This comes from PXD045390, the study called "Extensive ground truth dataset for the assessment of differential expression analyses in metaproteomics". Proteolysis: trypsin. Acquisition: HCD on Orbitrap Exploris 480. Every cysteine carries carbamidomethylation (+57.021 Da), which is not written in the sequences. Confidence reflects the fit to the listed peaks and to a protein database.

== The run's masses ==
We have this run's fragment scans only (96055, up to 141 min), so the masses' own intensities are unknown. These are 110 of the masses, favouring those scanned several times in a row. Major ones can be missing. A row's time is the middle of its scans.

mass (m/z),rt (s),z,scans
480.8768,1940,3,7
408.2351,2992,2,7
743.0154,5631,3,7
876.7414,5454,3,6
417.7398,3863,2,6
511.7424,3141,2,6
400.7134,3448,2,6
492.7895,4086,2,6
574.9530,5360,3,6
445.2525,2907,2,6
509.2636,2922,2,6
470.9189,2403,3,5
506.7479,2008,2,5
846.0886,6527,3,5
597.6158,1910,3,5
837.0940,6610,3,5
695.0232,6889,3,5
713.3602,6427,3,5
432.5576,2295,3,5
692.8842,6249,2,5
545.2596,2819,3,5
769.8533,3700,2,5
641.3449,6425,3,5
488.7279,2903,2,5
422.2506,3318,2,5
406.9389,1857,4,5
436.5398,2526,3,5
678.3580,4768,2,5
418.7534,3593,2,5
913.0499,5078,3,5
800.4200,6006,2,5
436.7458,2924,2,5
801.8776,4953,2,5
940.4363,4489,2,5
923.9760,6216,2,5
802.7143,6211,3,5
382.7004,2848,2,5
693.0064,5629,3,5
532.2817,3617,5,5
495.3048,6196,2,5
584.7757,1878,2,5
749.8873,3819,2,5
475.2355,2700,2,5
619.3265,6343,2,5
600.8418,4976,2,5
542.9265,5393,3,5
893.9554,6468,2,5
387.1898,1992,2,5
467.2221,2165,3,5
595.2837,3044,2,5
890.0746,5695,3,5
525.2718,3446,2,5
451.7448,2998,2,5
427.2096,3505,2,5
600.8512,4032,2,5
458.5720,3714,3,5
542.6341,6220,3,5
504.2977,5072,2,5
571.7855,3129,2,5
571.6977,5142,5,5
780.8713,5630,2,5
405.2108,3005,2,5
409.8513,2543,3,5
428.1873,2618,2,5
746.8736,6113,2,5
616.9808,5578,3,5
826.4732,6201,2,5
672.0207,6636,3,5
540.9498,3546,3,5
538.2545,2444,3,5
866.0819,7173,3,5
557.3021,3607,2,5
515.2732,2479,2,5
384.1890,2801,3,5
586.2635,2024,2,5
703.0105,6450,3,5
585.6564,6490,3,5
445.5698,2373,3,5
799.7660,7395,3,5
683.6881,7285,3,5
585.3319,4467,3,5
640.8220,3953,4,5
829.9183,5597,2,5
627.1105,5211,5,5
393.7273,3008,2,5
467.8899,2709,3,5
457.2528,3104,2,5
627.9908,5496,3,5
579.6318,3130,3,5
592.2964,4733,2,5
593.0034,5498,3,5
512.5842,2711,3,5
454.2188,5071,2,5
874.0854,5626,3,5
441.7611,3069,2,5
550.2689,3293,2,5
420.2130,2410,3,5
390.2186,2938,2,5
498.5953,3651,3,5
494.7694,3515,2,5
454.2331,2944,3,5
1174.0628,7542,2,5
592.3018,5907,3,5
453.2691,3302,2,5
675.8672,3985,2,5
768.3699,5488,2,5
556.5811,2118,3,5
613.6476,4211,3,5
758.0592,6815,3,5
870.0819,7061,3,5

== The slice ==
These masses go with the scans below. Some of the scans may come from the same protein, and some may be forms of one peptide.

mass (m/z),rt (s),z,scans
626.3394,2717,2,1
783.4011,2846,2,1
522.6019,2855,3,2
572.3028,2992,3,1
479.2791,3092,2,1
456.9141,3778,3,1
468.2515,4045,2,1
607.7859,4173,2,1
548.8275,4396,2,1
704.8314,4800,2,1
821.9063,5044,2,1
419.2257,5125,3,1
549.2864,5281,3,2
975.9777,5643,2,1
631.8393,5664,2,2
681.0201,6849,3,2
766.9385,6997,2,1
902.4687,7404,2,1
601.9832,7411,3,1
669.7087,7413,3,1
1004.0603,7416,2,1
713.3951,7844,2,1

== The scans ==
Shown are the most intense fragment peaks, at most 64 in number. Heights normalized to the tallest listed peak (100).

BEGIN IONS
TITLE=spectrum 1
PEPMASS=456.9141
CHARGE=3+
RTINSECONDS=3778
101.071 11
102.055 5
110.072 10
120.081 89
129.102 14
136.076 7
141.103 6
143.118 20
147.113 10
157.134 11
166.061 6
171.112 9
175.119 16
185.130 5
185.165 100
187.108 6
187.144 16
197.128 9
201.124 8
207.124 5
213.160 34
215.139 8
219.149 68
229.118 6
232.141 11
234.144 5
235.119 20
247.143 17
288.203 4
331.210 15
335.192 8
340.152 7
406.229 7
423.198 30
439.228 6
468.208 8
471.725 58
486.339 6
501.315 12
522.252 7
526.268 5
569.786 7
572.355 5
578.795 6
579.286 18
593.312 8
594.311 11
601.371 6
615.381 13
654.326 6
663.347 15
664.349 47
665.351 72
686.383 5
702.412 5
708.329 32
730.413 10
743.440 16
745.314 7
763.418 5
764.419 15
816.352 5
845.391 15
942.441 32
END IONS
Matched peaks: imm. E at 102.055 | imm. H at 110.072 | imm. F at 120.081 | y1+ at 175.119 | a2+ at 185.165 | internal-LT-CO at 187.144 | internal-LT-H2O at 197.128 | internal-PH-CO at 207.124 | b2+ at 213.160 | internal-LT at 215.139 | internal-PH at 235.119 | y7++ at 423.198 | y8++ at 471.725 | y9++ at 522.252 | y10-H2O++ at 569.786 | y10++ at 578.795 | y5+ at 579.286 | y6+ at 708.329 | y7+ at 845.391 | y8+ at 942.441
Peptide matches:
- LVLTPHEGEFAR (0.99)

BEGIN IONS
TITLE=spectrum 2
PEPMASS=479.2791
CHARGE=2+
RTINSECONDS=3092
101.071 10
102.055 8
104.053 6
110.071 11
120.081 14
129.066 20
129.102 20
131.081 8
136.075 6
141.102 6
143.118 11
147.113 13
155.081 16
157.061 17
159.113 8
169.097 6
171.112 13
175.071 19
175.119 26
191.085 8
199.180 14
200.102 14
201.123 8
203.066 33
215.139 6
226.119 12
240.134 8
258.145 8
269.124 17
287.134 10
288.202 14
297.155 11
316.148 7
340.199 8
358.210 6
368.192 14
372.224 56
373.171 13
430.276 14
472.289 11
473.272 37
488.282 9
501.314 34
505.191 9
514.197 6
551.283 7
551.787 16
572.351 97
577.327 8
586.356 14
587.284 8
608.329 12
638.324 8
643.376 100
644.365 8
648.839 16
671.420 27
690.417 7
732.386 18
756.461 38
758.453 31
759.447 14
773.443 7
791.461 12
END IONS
Matched peaks: a2+ at 101.071 | b2+ at 129.066 | y1+ at 175.119 | b3+ at 200.102 | internal-ASV-H2O at 240.134 | internal-ASV at 258.145 | b4-H2O+ at 269.124 | b4+ at 287.134 | y2+ at 288.202 | b5-H2O+ at 368.192 | y4+ at 430.276 | y5+ at 501.314 | y6+ at 572.351 | y7+ at 671.420 | y8+ at 758.453
Peptide matches:
- AGASVAAAALR (0.99)
Looks chimeric with: SDLGITPQK/2 at m/z 479.76, with y1+ at 147.113 | b2+ at 203.066 | b3+ at 316.148 | y3+ at 372.224 | b4+ at 373.171 | y4+ at 473.272 | y5+ at 586.356 | y6+ at 643.376 | y7+ at 756.461

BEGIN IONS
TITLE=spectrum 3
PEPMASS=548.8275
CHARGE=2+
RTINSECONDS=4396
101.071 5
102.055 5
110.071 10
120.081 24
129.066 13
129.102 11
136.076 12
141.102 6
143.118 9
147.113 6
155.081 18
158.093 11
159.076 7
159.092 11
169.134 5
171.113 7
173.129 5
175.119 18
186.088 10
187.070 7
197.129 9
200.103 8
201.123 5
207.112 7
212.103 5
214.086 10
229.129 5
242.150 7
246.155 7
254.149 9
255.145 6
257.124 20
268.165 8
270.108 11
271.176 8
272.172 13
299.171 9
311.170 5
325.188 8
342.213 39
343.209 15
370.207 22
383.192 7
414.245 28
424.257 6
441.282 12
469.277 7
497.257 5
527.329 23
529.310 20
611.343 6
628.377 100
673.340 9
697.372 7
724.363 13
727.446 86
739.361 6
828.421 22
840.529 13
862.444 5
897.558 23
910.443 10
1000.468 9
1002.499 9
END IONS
Matched peaks: a2+ at 101.071 | b2+ at 129.066 | internal-GL-CO at 143.118 | y1-NH3+ at 158.093 | internal-GL at 171.113 | internal-VT-CO at 173.129 | y1+ at 175.119 | internal-GAG at 186.088 | b3+ at 200.103 | internal-VT at 201.123 | a4+ at 229.129 | internal-AGL at 242.150 | y2-NH3+ at 255.145 | b4+ at 257.124 | y2+ at 272.172 | internal-GAGL at 299.171 | a5+ at 342.213 | y3+ at 343.209 | b5+ at 370.207 | y4+ at 414.245 | a6+ at 441.282 | b6+ at 469.277 | y5+ at 527.329 | y6+ at 628.377 | y7+ at 727.446 | y8+ at 840.529 | y9+ at 897.558
Peptide matches:
- AGAGLVTIAAPR (0.99)

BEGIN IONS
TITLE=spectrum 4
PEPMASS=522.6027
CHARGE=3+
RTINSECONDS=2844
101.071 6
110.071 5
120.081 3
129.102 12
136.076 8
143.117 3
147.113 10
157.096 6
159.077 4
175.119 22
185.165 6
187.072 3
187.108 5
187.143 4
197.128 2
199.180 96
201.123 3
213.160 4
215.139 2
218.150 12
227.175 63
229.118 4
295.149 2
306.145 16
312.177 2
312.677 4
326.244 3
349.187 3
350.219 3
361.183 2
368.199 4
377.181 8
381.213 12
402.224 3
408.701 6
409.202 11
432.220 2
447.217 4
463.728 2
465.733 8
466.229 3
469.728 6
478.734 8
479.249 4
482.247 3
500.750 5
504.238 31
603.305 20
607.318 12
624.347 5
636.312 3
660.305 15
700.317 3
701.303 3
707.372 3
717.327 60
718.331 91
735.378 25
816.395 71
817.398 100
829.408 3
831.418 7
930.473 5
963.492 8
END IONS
Matched peaks: imm. Q at 101.071 | imm. H at 110.071 | y1-H2O+ at 129.102 | y1+ at 147.113 | a2+ at 185.165 | b2+ at 213.160 | b3+ at 350.219 | y4+ at 447.217 | b9++ at 482.247 | y5+ at 504.238 | y6+ at 603.305 | b6+ at 607.318 | y7-H2O+ at 700.317 | y7-NH3+ at 701.303 | y7+ at 718.331 | b7+ at 735.378 | y8+ at 831.418 | b9+ at 963.492
Peptide matches:
- VLHEGAQIDVGGNEK (0.99)
Looks chimeric with: LIVGGGNAADR/2 at m/z 521.78, with y1+ at 175.119 | b2+ at 227.175 | b3+ at 326.244 | y3+ at 361.183 | y4+ at 432.220 | y7+ at 660.305 | y8+ at 717.327 | y9+ at 816.395

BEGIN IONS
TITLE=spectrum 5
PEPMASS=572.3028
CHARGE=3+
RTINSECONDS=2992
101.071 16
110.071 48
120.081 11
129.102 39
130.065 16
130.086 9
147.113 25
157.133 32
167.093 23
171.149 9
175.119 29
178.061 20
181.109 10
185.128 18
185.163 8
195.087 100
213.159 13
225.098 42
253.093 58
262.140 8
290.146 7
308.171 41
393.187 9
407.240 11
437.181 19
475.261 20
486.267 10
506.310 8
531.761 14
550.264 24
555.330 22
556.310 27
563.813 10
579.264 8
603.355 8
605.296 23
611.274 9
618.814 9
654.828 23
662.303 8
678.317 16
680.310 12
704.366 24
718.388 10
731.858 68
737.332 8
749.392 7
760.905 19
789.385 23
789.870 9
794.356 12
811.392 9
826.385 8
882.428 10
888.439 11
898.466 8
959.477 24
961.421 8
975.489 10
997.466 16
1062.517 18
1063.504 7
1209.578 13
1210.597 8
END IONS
Matched peaks: imm. H at 110.071 | imm. F at 120.081 | a2+ at 167.093 | y1+ at 175.119 | b2+ at 195.087 | b3+ at 308.171 | b4+ at 407.240 | y5+ at 475.261 | b5+ at 506.310 | y11++ at 531.761 | y6+ at 603.355 | y12++ at 605.296 | y13++ at 654.828 | y14++ at 704.366 | y7+ at 718.388 | y15++ at 760.905 | y10+ at 975.489 | y11+ at 1062.517 | y12+ at 1209.578
Peptide matches:
- GHLVVFSGEADKTGAAR (0.99)
Looks chimeric with: SHPAWTGGNQQLM(+15.99)DR/3 at m/z 571.93, with b2+ at 225.098 | y2+ at 290.146 | b4+ at 393.187 | y3+ at 437.181 | y4+ at 550.264 | b5+ at 579.264 | b6+ at 680.310 | b7+ at 737.332 | b8+ at 794.356

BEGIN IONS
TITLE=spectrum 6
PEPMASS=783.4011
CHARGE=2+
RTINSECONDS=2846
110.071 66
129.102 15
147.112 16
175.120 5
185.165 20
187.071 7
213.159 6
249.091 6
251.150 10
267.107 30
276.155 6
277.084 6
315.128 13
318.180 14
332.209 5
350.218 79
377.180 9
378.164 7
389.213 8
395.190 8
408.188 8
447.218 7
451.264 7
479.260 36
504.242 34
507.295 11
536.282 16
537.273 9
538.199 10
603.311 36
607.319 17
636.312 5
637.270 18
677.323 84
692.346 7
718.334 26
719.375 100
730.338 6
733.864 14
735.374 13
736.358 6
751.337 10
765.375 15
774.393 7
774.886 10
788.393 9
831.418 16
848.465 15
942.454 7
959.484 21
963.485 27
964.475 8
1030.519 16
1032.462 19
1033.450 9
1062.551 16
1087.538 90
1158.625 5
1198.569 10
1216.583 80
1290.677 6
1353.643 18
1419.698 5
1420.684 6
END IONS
Same neutral mass as scan 4, at another charge and at about the same time. Shared peaks include scan 4's b7+, b9+, y1+, y4+, y5+, y6+, y7+ and y8+.
Matched peaks: imm. H at 110.071 | y1-H2O+ at 129.102 | y1+ at 147.112 | a2+ at 185.165 | internal-EG at 187.071 | b2+ at 213.159 | internal-LH at 251.150 | internal-HE at 267.107 | y2+ at 276.155 | b3-H2O+ at 332.209 | b3+ at 350.218 | y4+ at 447.218 | a4+ at 451.264 | b4+ at 479.260 | y5+ at 504.242 | b5+ at 536.282 | y6+ at 603.311 | b6+ at 607.319 | y13++ at 677.323 | y7+ at 718.334 | y14++ at 733.864 | b7+ at 735.374 | parent-H2O++ at 774.393 | parent-NH3++ at 774.886 | y8+ at 831.418 | b8+ at 848.465 | y9-NH3+ at 942.454 | y9+ at 959.484 | b9+ at 963.485 | y10+ at 1030.519 | b10+ at 1062.551 | y11+ at 1087.538 | y12-H2O+ at 1198.569 | y12+ at 1216.583 | y13+ at 1353.643 | b14+ at 1419.698
Peptide matches:
- VLHEGAQIDVGGNEK (0.99)

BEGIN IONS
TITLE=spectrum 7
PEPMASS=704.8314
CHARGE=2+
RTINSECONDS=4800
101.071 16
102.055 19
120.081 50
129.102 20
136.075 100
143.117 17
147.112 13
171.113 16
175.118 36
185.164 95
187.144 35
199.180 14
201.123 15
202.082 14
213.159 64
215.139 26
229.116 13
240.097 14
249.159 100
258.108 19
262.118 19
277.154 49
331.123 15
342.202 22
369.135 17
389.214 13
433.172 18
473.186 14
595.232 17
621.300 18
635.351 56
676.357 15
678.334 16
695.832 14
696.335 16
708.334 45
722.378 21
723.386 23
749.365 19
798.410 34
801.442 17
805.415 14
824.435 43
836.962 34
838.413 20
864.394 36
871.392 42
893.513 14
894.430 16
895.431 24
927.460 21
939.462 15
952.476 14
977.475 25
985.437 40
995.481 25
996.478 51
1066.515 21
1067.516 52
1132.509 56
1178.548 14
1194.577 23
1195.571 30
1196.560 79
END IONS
Matched peaks: imm. F at 120.081 | y1-H2O+ at 129.102 | imm. Y at 136.075 | y1+ at 147.112 | a2+ at 249.159 | b2+ at 277.154 | y4+ at 389.214 | y6+ at 621.300 | parent-H2O++ at 695.832 | parent-H2O++ 13C at 696.335 | y7+ at 708.334 | y8+ at 871.392 | y9+ at 985.437 | y10+ at 1132.509
Peptide matches:
- LYFNYSTMNAGK (0.99)
Looks chimeric with: IVEAGTDGFTLER/2 at m/z 704.36, with y1+ at 175.118 | b2+ at 213.159 | b3+ at 342.202 | y6+ at 722.378 | y9+ at 995.481 | y10+ at 1066.515

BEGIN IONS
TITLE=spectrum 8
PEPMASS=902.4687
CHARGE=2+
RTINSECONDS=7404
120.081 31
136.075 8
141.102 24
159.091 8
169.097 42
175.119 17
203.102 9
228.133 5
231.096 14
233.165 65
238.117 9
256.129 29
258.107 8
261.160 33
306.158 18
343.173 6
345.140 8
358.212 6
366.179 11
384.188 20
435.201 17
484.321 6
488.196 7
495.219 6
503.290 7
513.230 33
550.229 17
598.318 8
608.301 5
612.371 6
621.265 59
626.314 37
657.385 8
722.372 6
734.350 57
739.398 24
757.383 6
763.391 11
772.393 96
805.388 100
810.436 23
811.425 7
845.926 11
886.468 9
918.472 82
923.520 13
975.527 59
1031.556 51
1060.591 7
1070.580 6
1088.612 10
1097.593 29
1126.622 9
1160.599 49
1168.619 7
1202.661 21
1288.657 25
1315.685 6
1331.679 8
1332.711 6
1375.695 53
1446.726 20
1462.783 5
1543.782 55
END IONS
Matched peaks: imm. F at 120.081 | internal-PA-CO at 141.102 | internal-PA at 169.097 | y1+ at 175.119 | a2+ at 233.165 | internal-PAS-H2O at 238.117 | internal-PAS at 256.129 | internal-QE at 258.107 | b2+ at 261.160 | y2+ at 306.158 | internal-SQE at 345.140 | b3+ at 358.212 | internal-PASQ at 384.188 | y3+ at 435.201 | internal-PASQE at 513.230 | y4+ at 550.229 | y5+ at 621.265 | internal-PASQEL at 626.314 | y6+ at 734.350 | y14-H2O++ at 763.391 | y14++ at 772.393 | y7+ at 805.388 | y15++ at 845.926 | b8+ at 886.468 | y8+ at 918.472 | y9+ at 1031.556 | b10+ at 1070.580 | y10+ at 1160.599 | y11+ at 1288.657 | y12+ at 1375.695 | y13+ at 1446.726 | y14+ at 1543.782
Peptide matches:
- LFPASQELLAIADEMR (0.99)

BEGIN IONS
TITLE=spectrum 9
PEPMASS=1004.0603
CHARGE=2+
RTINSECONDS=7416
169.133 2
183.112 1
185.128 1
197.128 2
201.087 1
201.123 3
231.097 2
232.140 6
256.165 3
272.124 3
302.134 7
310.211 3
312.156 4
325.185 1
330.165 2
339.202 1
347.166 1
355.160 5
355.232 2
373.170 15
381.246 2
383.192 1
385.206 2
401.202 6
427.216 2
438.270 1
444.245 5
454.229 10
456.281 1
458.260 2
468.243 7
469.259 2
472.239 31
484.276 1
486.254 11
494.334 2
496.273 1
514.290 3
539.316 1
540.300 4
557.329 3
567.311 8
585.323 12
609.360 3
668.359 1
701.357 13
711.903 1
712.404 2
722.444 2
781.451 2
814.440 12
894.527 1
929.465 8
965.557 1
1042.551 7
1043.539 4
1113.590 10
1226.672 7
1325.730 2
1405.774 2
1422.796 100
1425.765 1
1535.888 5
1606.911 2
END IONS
Matched peaks: internal-PV-CO at 169.133 | b2-H2O+ at 183.112 | internal-AI at 185.128 | internal-PV at 197.128 | internal-EA at 201.087 | b2+ at 201.123 | internal-TE at 231.097 | y2+ at 232.140 | internal-AAI at 256.165 | internal-EAA at 272.124 | internal-TEA at 302.134 | internal-IPV at 310.211 | b3-H2O+ at 312.156 | b3+ at 330.165 | y3+ at 347.166 | internal-TEAA at 373.170 | internal-AIPV at 381.246 | b4-H2O+ at 383.192 | internal-EAAI at 385.206 | b4+ at 401.202 | a5+ at 444.245 | b5-H2O+ at 454.229 | b5+ at 472.239 | internal-PVLAI at 494.334 | a6+ at 557.329 | b6-H2O+ at 567.311 | b6+ at 585.323 | internal-PVLAID at 609.360 | y7+ at 701.357 | y14++ at 711.903 | y14++ 13C at 712.404 | b8+ at 781.451 | y8+ at 814.440 | b9+ at 894.527 | y9+ at 929.465 | b10+ at 965.557 | y10+ at 1042.551 | y11+ at 1113.590 | y12+ at 1226.672 | y13+ at 1325.730 | y14-NH3+ at 1405.774 | y14+ at 1422.796 | y15+ at 1535.888 | y16+ at 1606.911
Peptide matches:
- VTEAAIPVLAIDLPSGLDGR (0.99)

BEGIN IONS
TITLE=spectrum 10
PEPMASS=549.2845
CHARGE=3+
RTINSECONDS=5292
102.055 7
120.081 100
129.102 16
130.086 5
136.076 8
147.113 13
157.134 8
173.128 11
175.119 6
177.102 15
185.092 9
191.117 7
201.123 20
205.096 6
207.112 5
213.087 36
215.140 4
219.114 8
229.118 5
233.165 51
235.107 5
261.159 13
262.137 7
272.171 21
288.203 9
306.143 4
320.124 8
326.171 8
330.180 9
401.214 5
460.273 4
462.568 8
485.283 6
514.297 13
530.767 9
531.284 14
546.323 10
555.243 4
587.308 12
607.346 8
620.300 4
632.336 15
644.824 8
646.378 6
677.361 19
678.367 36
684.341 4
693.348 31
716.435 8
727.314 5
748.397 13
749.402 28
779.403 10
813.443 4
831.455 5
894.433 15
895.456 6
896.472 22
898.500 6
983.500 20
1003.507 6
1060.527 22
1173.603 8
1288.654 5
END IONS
Matched peaks: imm. F at 120.081 | y1-H2O+ at 129.102 | y1-NH3+ at 130.086 | y1+ at 147.113 | a2+ at 233.165 | b2+ at 261.159 | y2+ at 262.137 | internal-PDI at 326.171 | y14+++ at 462.568 | y11++ at 530.767 | y5+ at 546.323 | internal-PDIGGD at 555.243 | y12++ at 587.308 | y13++ at 644.824 | b14-NH3++ at 684.341 | y14++ at 693.348 | y7+ at 716.435 | y8-H2O+ at 813.443 | y8+ at 831.455 | y10+ at 1003.507 | y11+ at 1060.527 | y12+ at 1173.603
Peptide matches:
- LFPDIGGDDGLGKVDK (0.99)
Looks chimeric with: GFDFTGADLR/2 at m/z 549.76, with y1+ at 175.119 | b2+ at 205.096 | y2+ at 288.203 | b3+ at 320.124 | y5+ at 531.284 | y6+ at 632.336 | y7+ at 779.403 | y8+ at 894.433

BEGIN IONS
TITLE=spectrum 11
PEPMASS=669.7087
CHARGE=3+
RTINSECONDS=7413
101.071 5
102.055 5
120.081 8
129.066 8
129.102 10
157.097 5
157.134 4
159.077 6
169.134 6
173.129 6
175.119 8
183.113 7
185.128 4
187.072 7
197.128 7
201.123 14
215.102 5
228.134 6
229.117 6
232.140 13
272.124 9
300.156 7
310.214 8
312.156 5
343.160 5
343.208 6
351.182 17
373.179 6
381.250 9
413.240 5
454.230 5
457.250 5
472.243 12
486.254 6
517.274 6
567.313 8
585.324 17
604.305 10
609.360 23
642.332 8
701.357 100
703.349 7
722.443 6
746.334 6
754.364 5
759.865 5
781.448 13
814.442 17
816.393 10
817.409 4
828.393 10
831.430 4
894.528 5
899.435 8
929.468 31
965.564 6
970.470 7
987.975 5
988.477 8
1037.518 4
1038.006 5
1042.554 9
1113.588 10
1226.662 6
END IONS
Same neutral mass as scan 9, at another charge and at about the same time. Recurring here: that scan's b9+, b10+, y2+, y7+, y8+, y9+, y10+ and y11+.
Matched peaks: imm. E at 102.055 | internal-AI-CO at 157.134 | internal-PV-CO at 169.134 | a2+ at 173.129 | y1+ at 175.119 | b2-H2O+ at 183.113 | internal-AI at 185.128 | internal-PV at 197.128 | b2+ at 201.123 | internal-ID at 229.117 | y2+ at 232.140 | internal-EAA at 272.124 | internal-AID at 300.156 | internal-IPV at 310.214 | b3-H2O+ at 312.156 | internal-GLDG at 343.160 | y7++ at 351.182 | internal-AIPV at 381.250 | internal-LAID at 413.240 | b5-H2O+ at 454.230 | b5+ at 472.243 | y5+ at 517.274 | b6-H2O+ at 567.313 | b6+ at 585.324 | y6+ at 604.305 | internal-PVLAID at 609.360 | y7+ at 701.357 | b8+ at 781.448 | y8+ at 814.442 | b9+ at 894.528 | y9+ at 929.468 | b10+ at 965.564 | y10+ at 1042.554 | y11+ at 1113.588
Peptide matches:
- VTEAAIPVLAIDLPSGLDGR (0.99)

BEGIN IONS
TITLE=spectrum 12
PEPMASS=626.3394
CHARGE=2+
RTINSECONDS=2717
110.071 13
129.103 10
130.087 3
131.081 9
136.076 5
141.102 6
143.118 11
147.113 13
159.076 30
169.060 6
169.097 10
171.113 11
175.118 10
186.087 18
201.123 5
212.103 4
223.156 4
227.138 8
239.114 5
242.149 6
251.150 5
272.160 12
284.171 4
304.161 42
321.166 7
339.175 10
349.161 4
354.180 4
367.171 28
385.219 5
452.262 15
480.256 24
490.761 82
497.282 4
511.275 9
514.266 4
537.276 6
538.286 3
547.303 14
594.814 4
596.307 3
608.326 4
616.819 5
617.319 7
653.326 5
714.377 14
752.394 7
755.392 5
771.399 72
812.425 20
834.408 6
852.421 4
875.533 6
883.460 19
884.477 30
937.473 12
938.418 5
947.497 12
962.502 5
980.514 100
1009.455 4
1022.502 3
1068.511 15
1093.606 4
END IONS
Matched peaks: imm. H at 110.071 | y1-H2O+ at 129.103 | y1-NH3+ at 130.087 | a2+ at 131.081 | internal-PA-CO at 141.102 | y1+ at 147.113 | b2+ at 159.076 | internal-PA at 169.097 | internal-GQ at 186.087 | internal-TH at 239.114 | internal-QL at 242.149 | b3+ at 272.160 | y2+ at 284.171 | internal-PAGQ at 354.180 | y3+ at 385.219 | y9++ at 490.761 | y4+ at 514.266 | y10++ at 547.303 | internal-PAGQLE at 596.307 | y7+ at 812.425 | y8+ at 883.460 | y9-H2O+ at 962.502 | y9+ at 980.514 | y10+ at 1093.606
Peptide matches:
- SALPAGQLETHK (0.99)
Looks chimeric with: AGTHIGPVVDER/2 at m/z 625.83, with y1+ at 175.118 | y2+ at 304.161 | b4+ at 367.171 | b5+ at 480.256 | b6+ at 537.276 | y6+ at 714.377 | y7+ at 771.399 | y8+ at 884.477 | b10+ at 947.497

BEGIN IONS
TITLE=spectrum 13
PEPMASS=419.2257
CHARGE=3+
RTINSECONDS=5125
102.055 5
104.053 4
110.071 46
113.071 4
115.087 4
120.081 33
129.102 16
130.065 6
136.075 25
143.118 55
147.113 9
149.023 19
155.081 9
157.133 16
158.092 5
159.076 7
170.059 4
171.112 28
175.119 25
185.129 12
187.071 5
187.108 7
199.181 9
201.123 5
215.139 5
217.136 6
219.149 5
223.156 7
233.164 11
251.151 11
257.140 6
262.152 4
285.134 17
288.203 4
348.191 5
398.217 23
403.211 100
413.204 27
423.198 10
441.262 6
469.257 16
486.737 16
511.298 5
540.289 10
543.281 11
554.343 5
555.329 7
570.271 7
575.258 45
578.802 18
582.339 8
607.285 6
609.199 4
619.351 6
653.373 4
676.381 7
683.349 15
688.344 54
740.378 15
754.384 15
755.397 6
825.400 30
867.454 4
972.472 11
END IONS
Matched peaks: imm. M at 104.053 | imm. H at 110.071 | imm. F at 120.081 | a2+ at 143.118 | internal-AL-CO at 157.133 | y1-NH3+ at 158.092 | b2+ at 171.112 | y1+ at 175.119 | internal-AL at 185.129 | internal-HL-CO at 223.156 | internal-HL at 251.151 | internal-FH-CO at 257.140 | internal-FH at 285.134 | internal-LFH at 398.217 | y3+ at 403.211 | y7++ at 413.204 | internal-HLGD at 423.198 | internal-ALFH at 469.257 | y8++ at 486.737 | internal-LFHL at 511.298 | y9++ at 543.281 | y5+ at 575.258 | y10++ at 578.802 | y6+ at 688.344 | y7+ at 825.400 | y8+ at 972.472
Peptide matches:
- VALFHLGDPMR (0.99)

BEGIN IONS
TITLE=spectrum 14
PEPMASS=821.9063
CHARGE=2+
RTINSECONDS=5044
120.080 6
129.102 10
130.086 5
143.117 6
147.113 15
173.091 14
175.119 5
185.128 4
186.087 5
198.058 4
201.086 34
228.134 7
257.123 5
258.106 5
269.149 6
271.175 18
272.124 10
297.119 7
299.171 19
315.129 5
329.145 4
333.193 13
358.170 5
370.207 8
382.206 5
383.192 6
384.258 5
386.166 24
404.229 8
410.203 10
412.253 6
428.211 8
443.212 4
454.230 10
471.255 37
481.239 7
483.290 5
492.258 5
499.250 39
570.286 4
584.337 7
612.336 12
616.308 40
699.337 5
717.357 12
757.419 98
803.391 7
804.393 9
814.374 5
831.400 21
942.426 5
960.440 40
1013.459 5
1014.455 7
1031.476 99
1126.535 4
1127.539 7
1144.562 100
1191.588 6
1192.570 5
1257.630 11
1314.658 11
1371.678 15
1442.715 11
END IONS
Matched peaks: y1-H2O+ at 129.102 | y1-NH3+ at 130.086 | y1+ at 147.113 | a2+ at 173.091 | internal-IA at 185.128 | internal-AGG at 186.087 | b2+ at 201.086 | internal-GGI at 228.134 | internal-EAG at 258.106 | b3+ at 272.124 | internal-AEN-H2O at 297.119 | internal-AGGI at 299.171 | internal-AEN at 315.129 | b4+ at 329.145 | y2+ at 333.193 | a5+ at 358.170 | b5+ at 386.166 | y3+ at 404.229 | internal-IAEN at 428.211 | a6+ at 471.255 | b6-H2O+ at 481.239 | b6+ at 499.250 | a7+ at 584.337 | b7+ at 612.336 | y5+ at 616.308 | y6-H2O+ at 699.337 | y6+ at 717.357 | y7-NH3+ at 814.374 | y7+ at 831.400 | y8-H2O+ at 942.426 | y8+ at 960.440 | y9-H2O+ at 1013.459 | y9-NH3+ at 1014.455 | y9+ at 1031.476 | y10-NH3+ at 1127.539 | y10+ at 1144.562 | y11+ at 1257.630 | y12+ at 1314.658 | y13+ at 1371.678 | y14+ at 1442.715
Peptide matches:
- AEAGGIIAENTPDAWK (0.50)
- AEAGGLIAENTPDAWK (0.50)
The sequence fits with Ile and with Leu.

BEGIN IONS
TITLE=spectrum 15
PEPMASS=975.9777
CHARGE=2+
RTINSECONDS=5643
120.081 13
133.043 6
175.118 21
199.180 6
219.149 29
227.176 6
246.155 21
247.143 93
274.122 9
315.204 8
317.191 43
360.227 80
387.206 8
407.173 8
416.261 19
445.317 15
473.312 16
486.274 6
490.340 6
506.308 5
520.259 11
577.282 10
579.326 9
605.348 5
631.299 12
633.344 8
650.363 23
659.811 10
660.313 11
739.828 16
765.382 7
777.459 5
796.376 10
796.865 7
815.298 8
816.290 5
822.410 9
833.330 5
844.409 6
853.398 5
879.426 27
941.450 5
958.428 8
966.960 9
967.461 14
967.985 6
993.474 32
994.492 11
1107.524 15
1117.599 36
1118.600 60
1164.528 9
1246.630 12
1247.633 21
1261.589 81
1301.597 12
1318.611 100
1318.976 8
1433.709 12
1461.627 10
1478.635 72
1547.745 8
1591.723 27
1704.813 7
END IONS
Matched peaks: imm. F at 120.081 | imm. C(cam) at 133.043 | y1+ at 175.118 | internal-IL-CO at 199.180 | a2+ at 219.149 | internal-IL at 227.176 | y2+ at 246.155 | b2+ at 247.143 | internal-LC at 274.122 | y3+ at 317.191 | b3+ at 360.227 | internal-ILC at 387.206 | y4+ at 416.261 | a4+ at 445.317 | b4+ at 473.312 | internal-VILC at 486.274 | y5+ at 579.326 | a5+ at 605.348 | y13++ at 631.299 | b5+ at 633.344 | y6+ at 650.363 | y14++ at 659.811 | y14++ 13C at 660.313 | y15++ at 739.828 | y7+ at 765.382 | y16++ at 796.376 | y8+ at 822.410 | y9+ at 879.426 | b9-NH3+ at 941.450 | parent-H2O++ at 966.960 | parent-NH3++ at 967.461 | y10+ at 993.474 | y11+ at 1107.524 | y12+ at 1164.528 | y13+ at 1261.589 | b13+ at 1301.597 | y14+ at 1318.611 | y15-NH3+ at 1461.627 | y15+ at 1478.635 | y16+ at 1591.723 | y17+ at 1704.813
Peptide matches:
- FVILCGPGNNGGDAYVAAR (0.90)
- FVLLCGPGNNGGDAYVAAR (0.10)
The sequence fits with Ile and with Leu.
Looks chimeric with: ASSSANGEEPGADVATFLAR/2 at m/z 975.47, with y4+ at 506.308 | y7+ at 777.459 | b9+ at 833.330 | y11+ at 1117.599

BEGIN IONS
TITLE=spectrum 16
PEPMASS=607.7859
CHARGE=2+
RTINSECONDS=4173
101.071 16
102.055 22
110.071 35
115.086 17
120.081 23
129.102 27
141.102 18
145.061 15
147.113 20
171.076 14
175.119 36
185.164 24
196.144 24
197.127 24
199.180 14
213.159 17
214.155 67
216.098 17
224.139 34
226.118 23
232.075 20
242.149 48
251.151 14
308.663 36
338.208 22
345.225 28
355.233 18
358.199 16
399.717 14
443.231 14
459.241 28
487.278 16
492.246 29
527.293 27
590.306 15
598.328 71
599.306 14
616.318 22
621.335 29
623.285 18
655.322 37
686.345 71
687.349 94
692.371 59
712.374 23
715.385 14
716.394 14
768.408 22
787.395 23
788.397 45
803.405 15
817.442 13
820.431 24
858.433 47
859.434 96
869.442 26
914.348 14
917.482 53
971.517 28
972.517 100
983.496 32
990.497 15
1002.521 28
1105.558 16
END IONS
Matched peaks: imm. F at 120.081 | y1+ at 175.119 | b2+ at 232.075 | y5+ at 655.322 | y6+ at 768.408 | y8+ at 983.496
Peptide matches:
- ACNTITFMTR (0.90)
Looks chimeric with: HLVHEVTSPQAFEGLR/3 at m/z 607.32, with b2+ at 251.151 | y3+ at 345.225 | b4+ at 487.278 | b5+ at 616.318 | y5+ at 621.335 | y6+ at 692.371 | b6+ at 715.385 | y7+ at 820.431 | y8+ at 917.482 | y10+ at 1105.558

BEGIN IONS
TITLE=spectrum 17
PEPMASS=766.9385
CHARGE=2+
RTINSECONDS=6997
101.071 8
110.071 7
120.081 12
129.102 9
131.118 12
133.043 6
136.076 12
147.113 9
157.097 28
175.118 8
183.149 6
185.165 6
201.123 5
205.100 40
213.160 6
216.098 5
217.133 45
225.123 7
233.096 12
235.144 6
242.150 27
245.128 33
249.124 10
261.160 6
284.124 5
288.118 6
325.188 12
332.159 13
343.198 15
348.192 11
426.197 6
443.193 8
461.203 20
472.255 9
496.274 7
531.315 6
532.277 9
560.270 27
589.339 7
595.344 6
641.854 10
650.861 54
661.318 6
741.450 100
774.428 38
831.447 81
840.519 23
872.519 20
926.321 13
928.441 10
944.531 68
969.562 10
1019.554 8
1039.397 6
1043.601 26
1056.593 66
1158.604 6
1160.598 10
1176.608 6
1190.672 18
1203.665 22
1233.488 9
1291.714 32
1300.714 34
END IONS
Matched peaks: imm. Q at 101.071 | imm. F at 120.081 | y1+ at 175.118 | b2-NH3+ at 225.123 | b2+ at 242.150 | b3-H2O+ at 325.188 | b3+ at 343.198 | internal-TFV at 348.192 | b4-H2O+ at 472.255 | b5+ at 589.339 | y8+ at 774.428 | y9+ at 831.447 | y10+ at 944.531 | y11+ at 1043.601 | y12+ at 1190.672 | y13+ at 1291.714
Peptide matches:
- LQTFVLGPGFGIGAR (0.90)
Looks chimeric with: TMPFSEVPLGDIVK/2 at m/z 766.90, with y1+ at 147.113 | b2+ at 233.096 | y5+ at 531.315 | y7+ at 741.450 | y8+ at 840.519 | y9+ at 969.562 | y10+ at 1056.593 | y11+ at 1203.665 | y12+ at 1300.714

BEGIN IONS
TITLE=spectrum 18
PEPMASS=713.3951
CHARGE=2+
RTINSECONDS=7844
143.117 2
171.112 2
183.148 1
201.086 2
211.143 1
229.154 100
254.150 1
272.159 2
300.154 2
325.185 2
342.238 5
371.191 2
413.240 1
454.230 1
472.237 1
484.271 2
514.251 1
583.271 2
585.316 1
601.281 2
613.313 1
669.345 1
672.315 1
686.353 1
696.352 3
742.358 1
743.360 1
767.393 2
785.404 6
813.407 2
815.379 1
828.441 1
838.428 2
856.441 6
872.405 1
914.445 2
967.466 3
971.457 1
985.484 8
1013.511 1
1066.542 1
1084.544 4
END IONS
Matched peaks: a2+ at 143.117 | b2+ at 171.112 | internal-AE at 201.086 | y2-H2O+ at 211.143 | y2+ at 229.154 | b3-H2O+ at 254.150 | b3+ at 272.159 | internal-AEV at 300.154 | b4-H2O+ at 325.185 | y3+ at 342.238 | internal-AAEV at 371.191 | internal-AEVL at 413.240 | b5-H2O+ at 454.230 | b5+ at 472.237 | b6-H2O+ at 583.271 | b6+ at 601.281 | b7-H2O+ at 696.352 | b8-H2O+ at 767.393 | b8+ at 785.404 | a9+ at 828.441 | b9-H2O+ at 838.428 | b9+ at 856.441 | b10-H2O+ at 967.466 | b10+ at 985.484 | b11-H2O+ at 1066.542 | b11+ at 1084.544
Peptide matches:
- GLTAEELAAEVLPL (0.99)

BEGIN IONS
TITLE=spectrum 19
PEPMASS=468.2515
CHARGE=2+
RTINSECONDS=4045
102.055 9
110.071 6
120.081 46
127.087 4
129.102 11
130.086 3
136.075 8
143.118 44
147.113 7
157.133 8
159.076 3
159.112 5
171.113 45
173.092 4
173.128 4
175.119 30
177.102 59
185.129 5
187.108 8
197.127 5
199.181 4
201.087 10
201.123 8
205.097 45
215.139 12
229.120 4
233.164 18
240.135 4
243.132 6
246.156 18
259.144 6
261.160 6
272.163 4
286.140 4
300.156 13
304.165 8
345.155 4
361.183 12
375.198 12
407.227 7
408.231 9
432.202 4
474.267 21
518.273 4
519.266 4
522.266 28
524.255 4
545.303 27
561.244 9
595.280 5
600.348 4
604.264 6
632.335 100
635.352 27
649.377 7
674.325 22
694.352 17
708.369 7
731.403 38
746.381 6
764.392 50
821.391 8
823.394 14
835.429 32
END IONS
Matched peaks: imm. F at 120.081 | internal-AL-CO at 157.133 | internal-SA at 159.076 | internal-VS-CO at 159.112 | y1+ at 175.119 | a2+ at 177.102 | internal-AL at 185.129 | internal-VS at 187.108 | b2+ at 205.097 | internal-SAL at 272.163 | internal-LAD at 300.156 | b3+ at 304.165 | y3+ at 361.183 | y4+ at 474.267 | y5+ at 545.303 | y6+ at 632.335 | y7+ at 731.403
Peptide matches:
- GFVSALADR (0.99)

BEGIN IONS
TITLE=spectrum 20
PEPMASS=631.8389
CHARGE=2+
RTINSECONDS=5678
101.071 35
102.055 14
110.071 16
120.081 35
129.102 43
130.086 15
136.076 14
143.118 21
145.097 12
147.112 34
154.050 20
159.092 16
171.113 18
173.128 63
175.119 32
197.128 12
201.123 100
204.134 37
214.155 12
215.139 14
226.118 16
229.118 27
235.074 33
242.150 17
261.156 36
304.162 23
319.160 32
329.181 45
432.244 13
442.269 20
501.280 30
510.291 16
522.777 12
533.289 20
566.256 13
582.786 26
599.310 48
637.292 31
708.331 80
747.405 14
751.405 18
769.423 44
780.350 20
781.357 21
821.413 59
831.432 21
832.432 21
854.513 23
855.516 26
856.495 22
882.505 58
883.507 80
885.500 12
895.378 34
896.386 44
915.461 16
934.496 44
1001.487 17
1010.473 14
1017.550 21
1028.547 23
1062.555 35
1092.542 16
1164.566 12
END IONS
Matched peaks: imm. Q at 101.071 | imm. E at 102.055 | imm. F at 120.081 | a2+ at 173.128 | y1+ at 175.119 | b2+ at 201.123 | y2+ at 304.162 | b3+ at 329.181 | b4+ at 442.269 | y9-H2O++ at 522.777 | y4+ at 566.256 | y5+ at 637.292 | y6+ at 708.331 | y7+ at 821.413 | y8+ at 934.496 | y9+ at 1062.555
Peptide matches:
- TVQLIAAFDER (0.99)
Looks chimeric with: DIIRPSSLLDSCTIDGK/3 at m/z 630.66, with y1+ at 147.112 | y2+ at 204.134 | b2+ at 229.118 | y3+ at 319.160 | y4+ at 432.244 | y5+ at 533.289 | b7+ at 769.423 | y7+ at 780.350 | b8+ at 882.505 | y8+ at 895.378

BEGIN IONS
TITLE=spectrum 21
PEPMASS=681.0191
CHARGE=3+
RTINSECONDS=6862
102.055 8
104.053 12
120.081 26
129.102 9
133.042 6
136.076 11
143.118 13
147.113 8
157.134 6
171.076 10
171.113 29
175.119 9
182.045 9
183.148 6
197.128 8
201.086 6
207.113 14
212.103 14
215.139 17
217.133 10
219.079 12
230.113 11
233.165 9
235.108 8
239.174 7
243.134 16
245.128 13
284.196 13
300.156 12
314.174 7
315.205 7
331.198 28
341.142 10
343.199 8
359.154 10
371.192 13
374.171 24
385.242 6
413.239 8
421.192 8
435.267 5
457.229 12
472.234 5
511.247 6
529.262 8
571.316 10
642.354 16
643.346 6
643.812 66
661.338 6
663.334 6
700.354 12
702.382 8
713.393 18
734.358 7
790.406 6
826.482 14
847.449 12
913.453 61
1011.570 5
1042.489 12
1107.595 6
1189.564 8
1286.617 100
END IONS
Matched peaks: imm. E at 102.055 | imm. F at 120.081 | a2+ at 143.118 | b2+ at 171.113 | y1+ at 175.119 | internal-EA at 201.086 | internal-ASA-H2O at 212.103 | internal-LE-CO at 215.139 | internal-PF-CO at 217.133 | internal-ASA at 230.113 | internal-LE at 243.134 | internal-PF at 245.128 | b3+ at 284.196 | internal-GLE at 300.156 | internal-ASAI at 343.199 | internal-EASA at 359.154 | internal-GLEA at 371.192 | internal-PFE at 374.171 | a4+ at 385.242 | b4+ at 413.239 | y3+ at 435.267 | y7++ at 457.229 | y10++ at 643.812 | y11++ at 700.354 | y7+ at 913.453 | y8+ at 1042.489 | y9+ at 1189.564 | y10+ at 1286.617
Peptide matches:
- IGLEASAIPFEPHEDLFR (0.99)

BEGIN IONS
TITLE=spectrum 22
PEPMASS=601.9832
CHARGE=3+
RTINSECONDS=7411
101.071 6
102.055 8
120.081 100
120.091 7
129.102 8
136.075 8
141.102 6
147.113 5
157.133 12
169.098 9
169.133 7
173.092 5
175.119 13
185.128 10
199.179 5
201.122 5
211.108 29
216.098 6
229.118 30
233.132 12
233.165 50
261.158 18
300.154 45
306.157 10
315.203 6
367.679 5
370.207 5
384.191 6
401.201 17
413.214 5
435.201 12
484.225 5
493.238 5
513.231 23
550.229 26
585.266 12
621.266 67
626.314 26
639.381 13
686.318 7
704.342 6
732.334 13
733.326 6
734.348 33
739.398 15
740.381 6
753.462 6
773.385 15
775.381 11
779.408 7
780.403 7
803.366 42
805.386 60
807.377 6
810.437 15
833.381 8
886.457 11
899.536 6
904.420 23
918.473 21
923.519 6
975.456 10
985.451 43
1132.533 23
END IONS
Same neutral mass as scan 8, in a different charge state and at about the same time. Recurring here: that scan's y1+, y2+, y3+, y4+, y5+, y6+, y7+ and y8+.
Matched peaks: imm. Q at 101.071 | imm. E at 102.055 | imm. F at 120.081 | internal-PA-CO at 141.102 | internal-LA-CO at 157.133 | internal-PA at 169.098 | y1+ at 175.119 | internal-LA at 185.128 | internal-SQ at 216.098 | a2+ at 233.165 | b2+ at 261.158 | internal-IAD at 300.154 | y2+ at 306.157 | y6++ at 367.679 | y3+ at 435.201 | internal-PASQE at 513.231 | y4+ at 550.229 | y5+ at 621.266 | internal-PASQEL at 626.314 | y6+ at 734.348 | b7+ at 773.385 | y7+ at 805.386 | b8+ at 886.457 | y8+ at 918.473
Peptide matches:
- LFPASQELLAIADEMR (0.99)

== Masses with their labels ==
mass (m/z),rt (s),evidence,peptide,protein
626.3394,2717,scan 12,SALPAGQLETHK,nnrE
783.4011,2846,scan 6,VLHEGAQIDVGGNEK,tdk
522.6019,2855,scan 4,VLHEGAQIDVGGNEK,tdk
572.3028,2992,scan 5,GHLVVFSGEADKTGAAR,nnrE
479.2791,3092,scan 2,AGASVAAAALR,nnrE
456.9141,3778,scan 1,LVLTPHEGEFAR,nnrE
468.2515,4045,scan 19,GFVSALADR,nnrE
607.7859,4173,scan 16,ACNTITFMTR,nnrE
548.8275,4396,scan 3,AGAGLVTIAAPR,nnrE
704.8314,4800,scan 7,LYFNYSTMNAGK,tdk
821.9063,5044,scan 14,AEAGGIIAENTPDAWK (I or L uncertain),nnrE
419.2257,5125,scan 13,VALFHLGDPMR,nnrE
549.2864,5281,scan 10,LFPDIGGDDGLGKVDK,nnrE
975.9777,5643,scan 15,FVILCGPGNNGGDAYVAAR,nnrE
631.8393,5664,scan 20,TVQLIAAFDER,tdk
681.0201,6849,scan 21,IGLEASAIPFEPHEDLFR,tdk
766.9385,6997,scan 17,LQTFVLGPGFGIGAR,nnrE
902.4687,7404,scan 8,LFPASQELLAIADEMR,tdk
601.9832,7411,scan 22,LFPASQELLAIADEMR,tdk
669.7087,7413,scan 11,VTEAAIPVLAIDLPSGLDGR,nnrE
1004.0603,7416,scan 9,VTEAAIPVLAIDLPSGLDGR,nnrE
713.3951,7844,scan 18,GLTAEELAAEVLPL,nnrE

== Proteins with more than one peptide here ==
- Scans 1, 2, 3, 5, 9, 10, 11, 12, 13, 14, 15, 16, 17, 18 and 19: 14 peptides of Bifunctional NAD(P)H-hydrate repair enzyme (nnrE, Q1MGN5, Rhizobium johnstonii). These scans cover residues 36-46, 54-72, 81-91, 145-164, 175-184, 214-241, 245-261, 270-281, 314-328, 331-339, 368-395 and 477-490 of its 490 residues.
- Scans 4, 6, 7, 8, 20, 21 and 22: 5 peptides of Thymidine kinase (tdk, Q1MDF7, Rhizobium johnstonii). These scans cover residues 4-15, 33-43, 53-70, 125-140 and 164-178 of its 200 residues.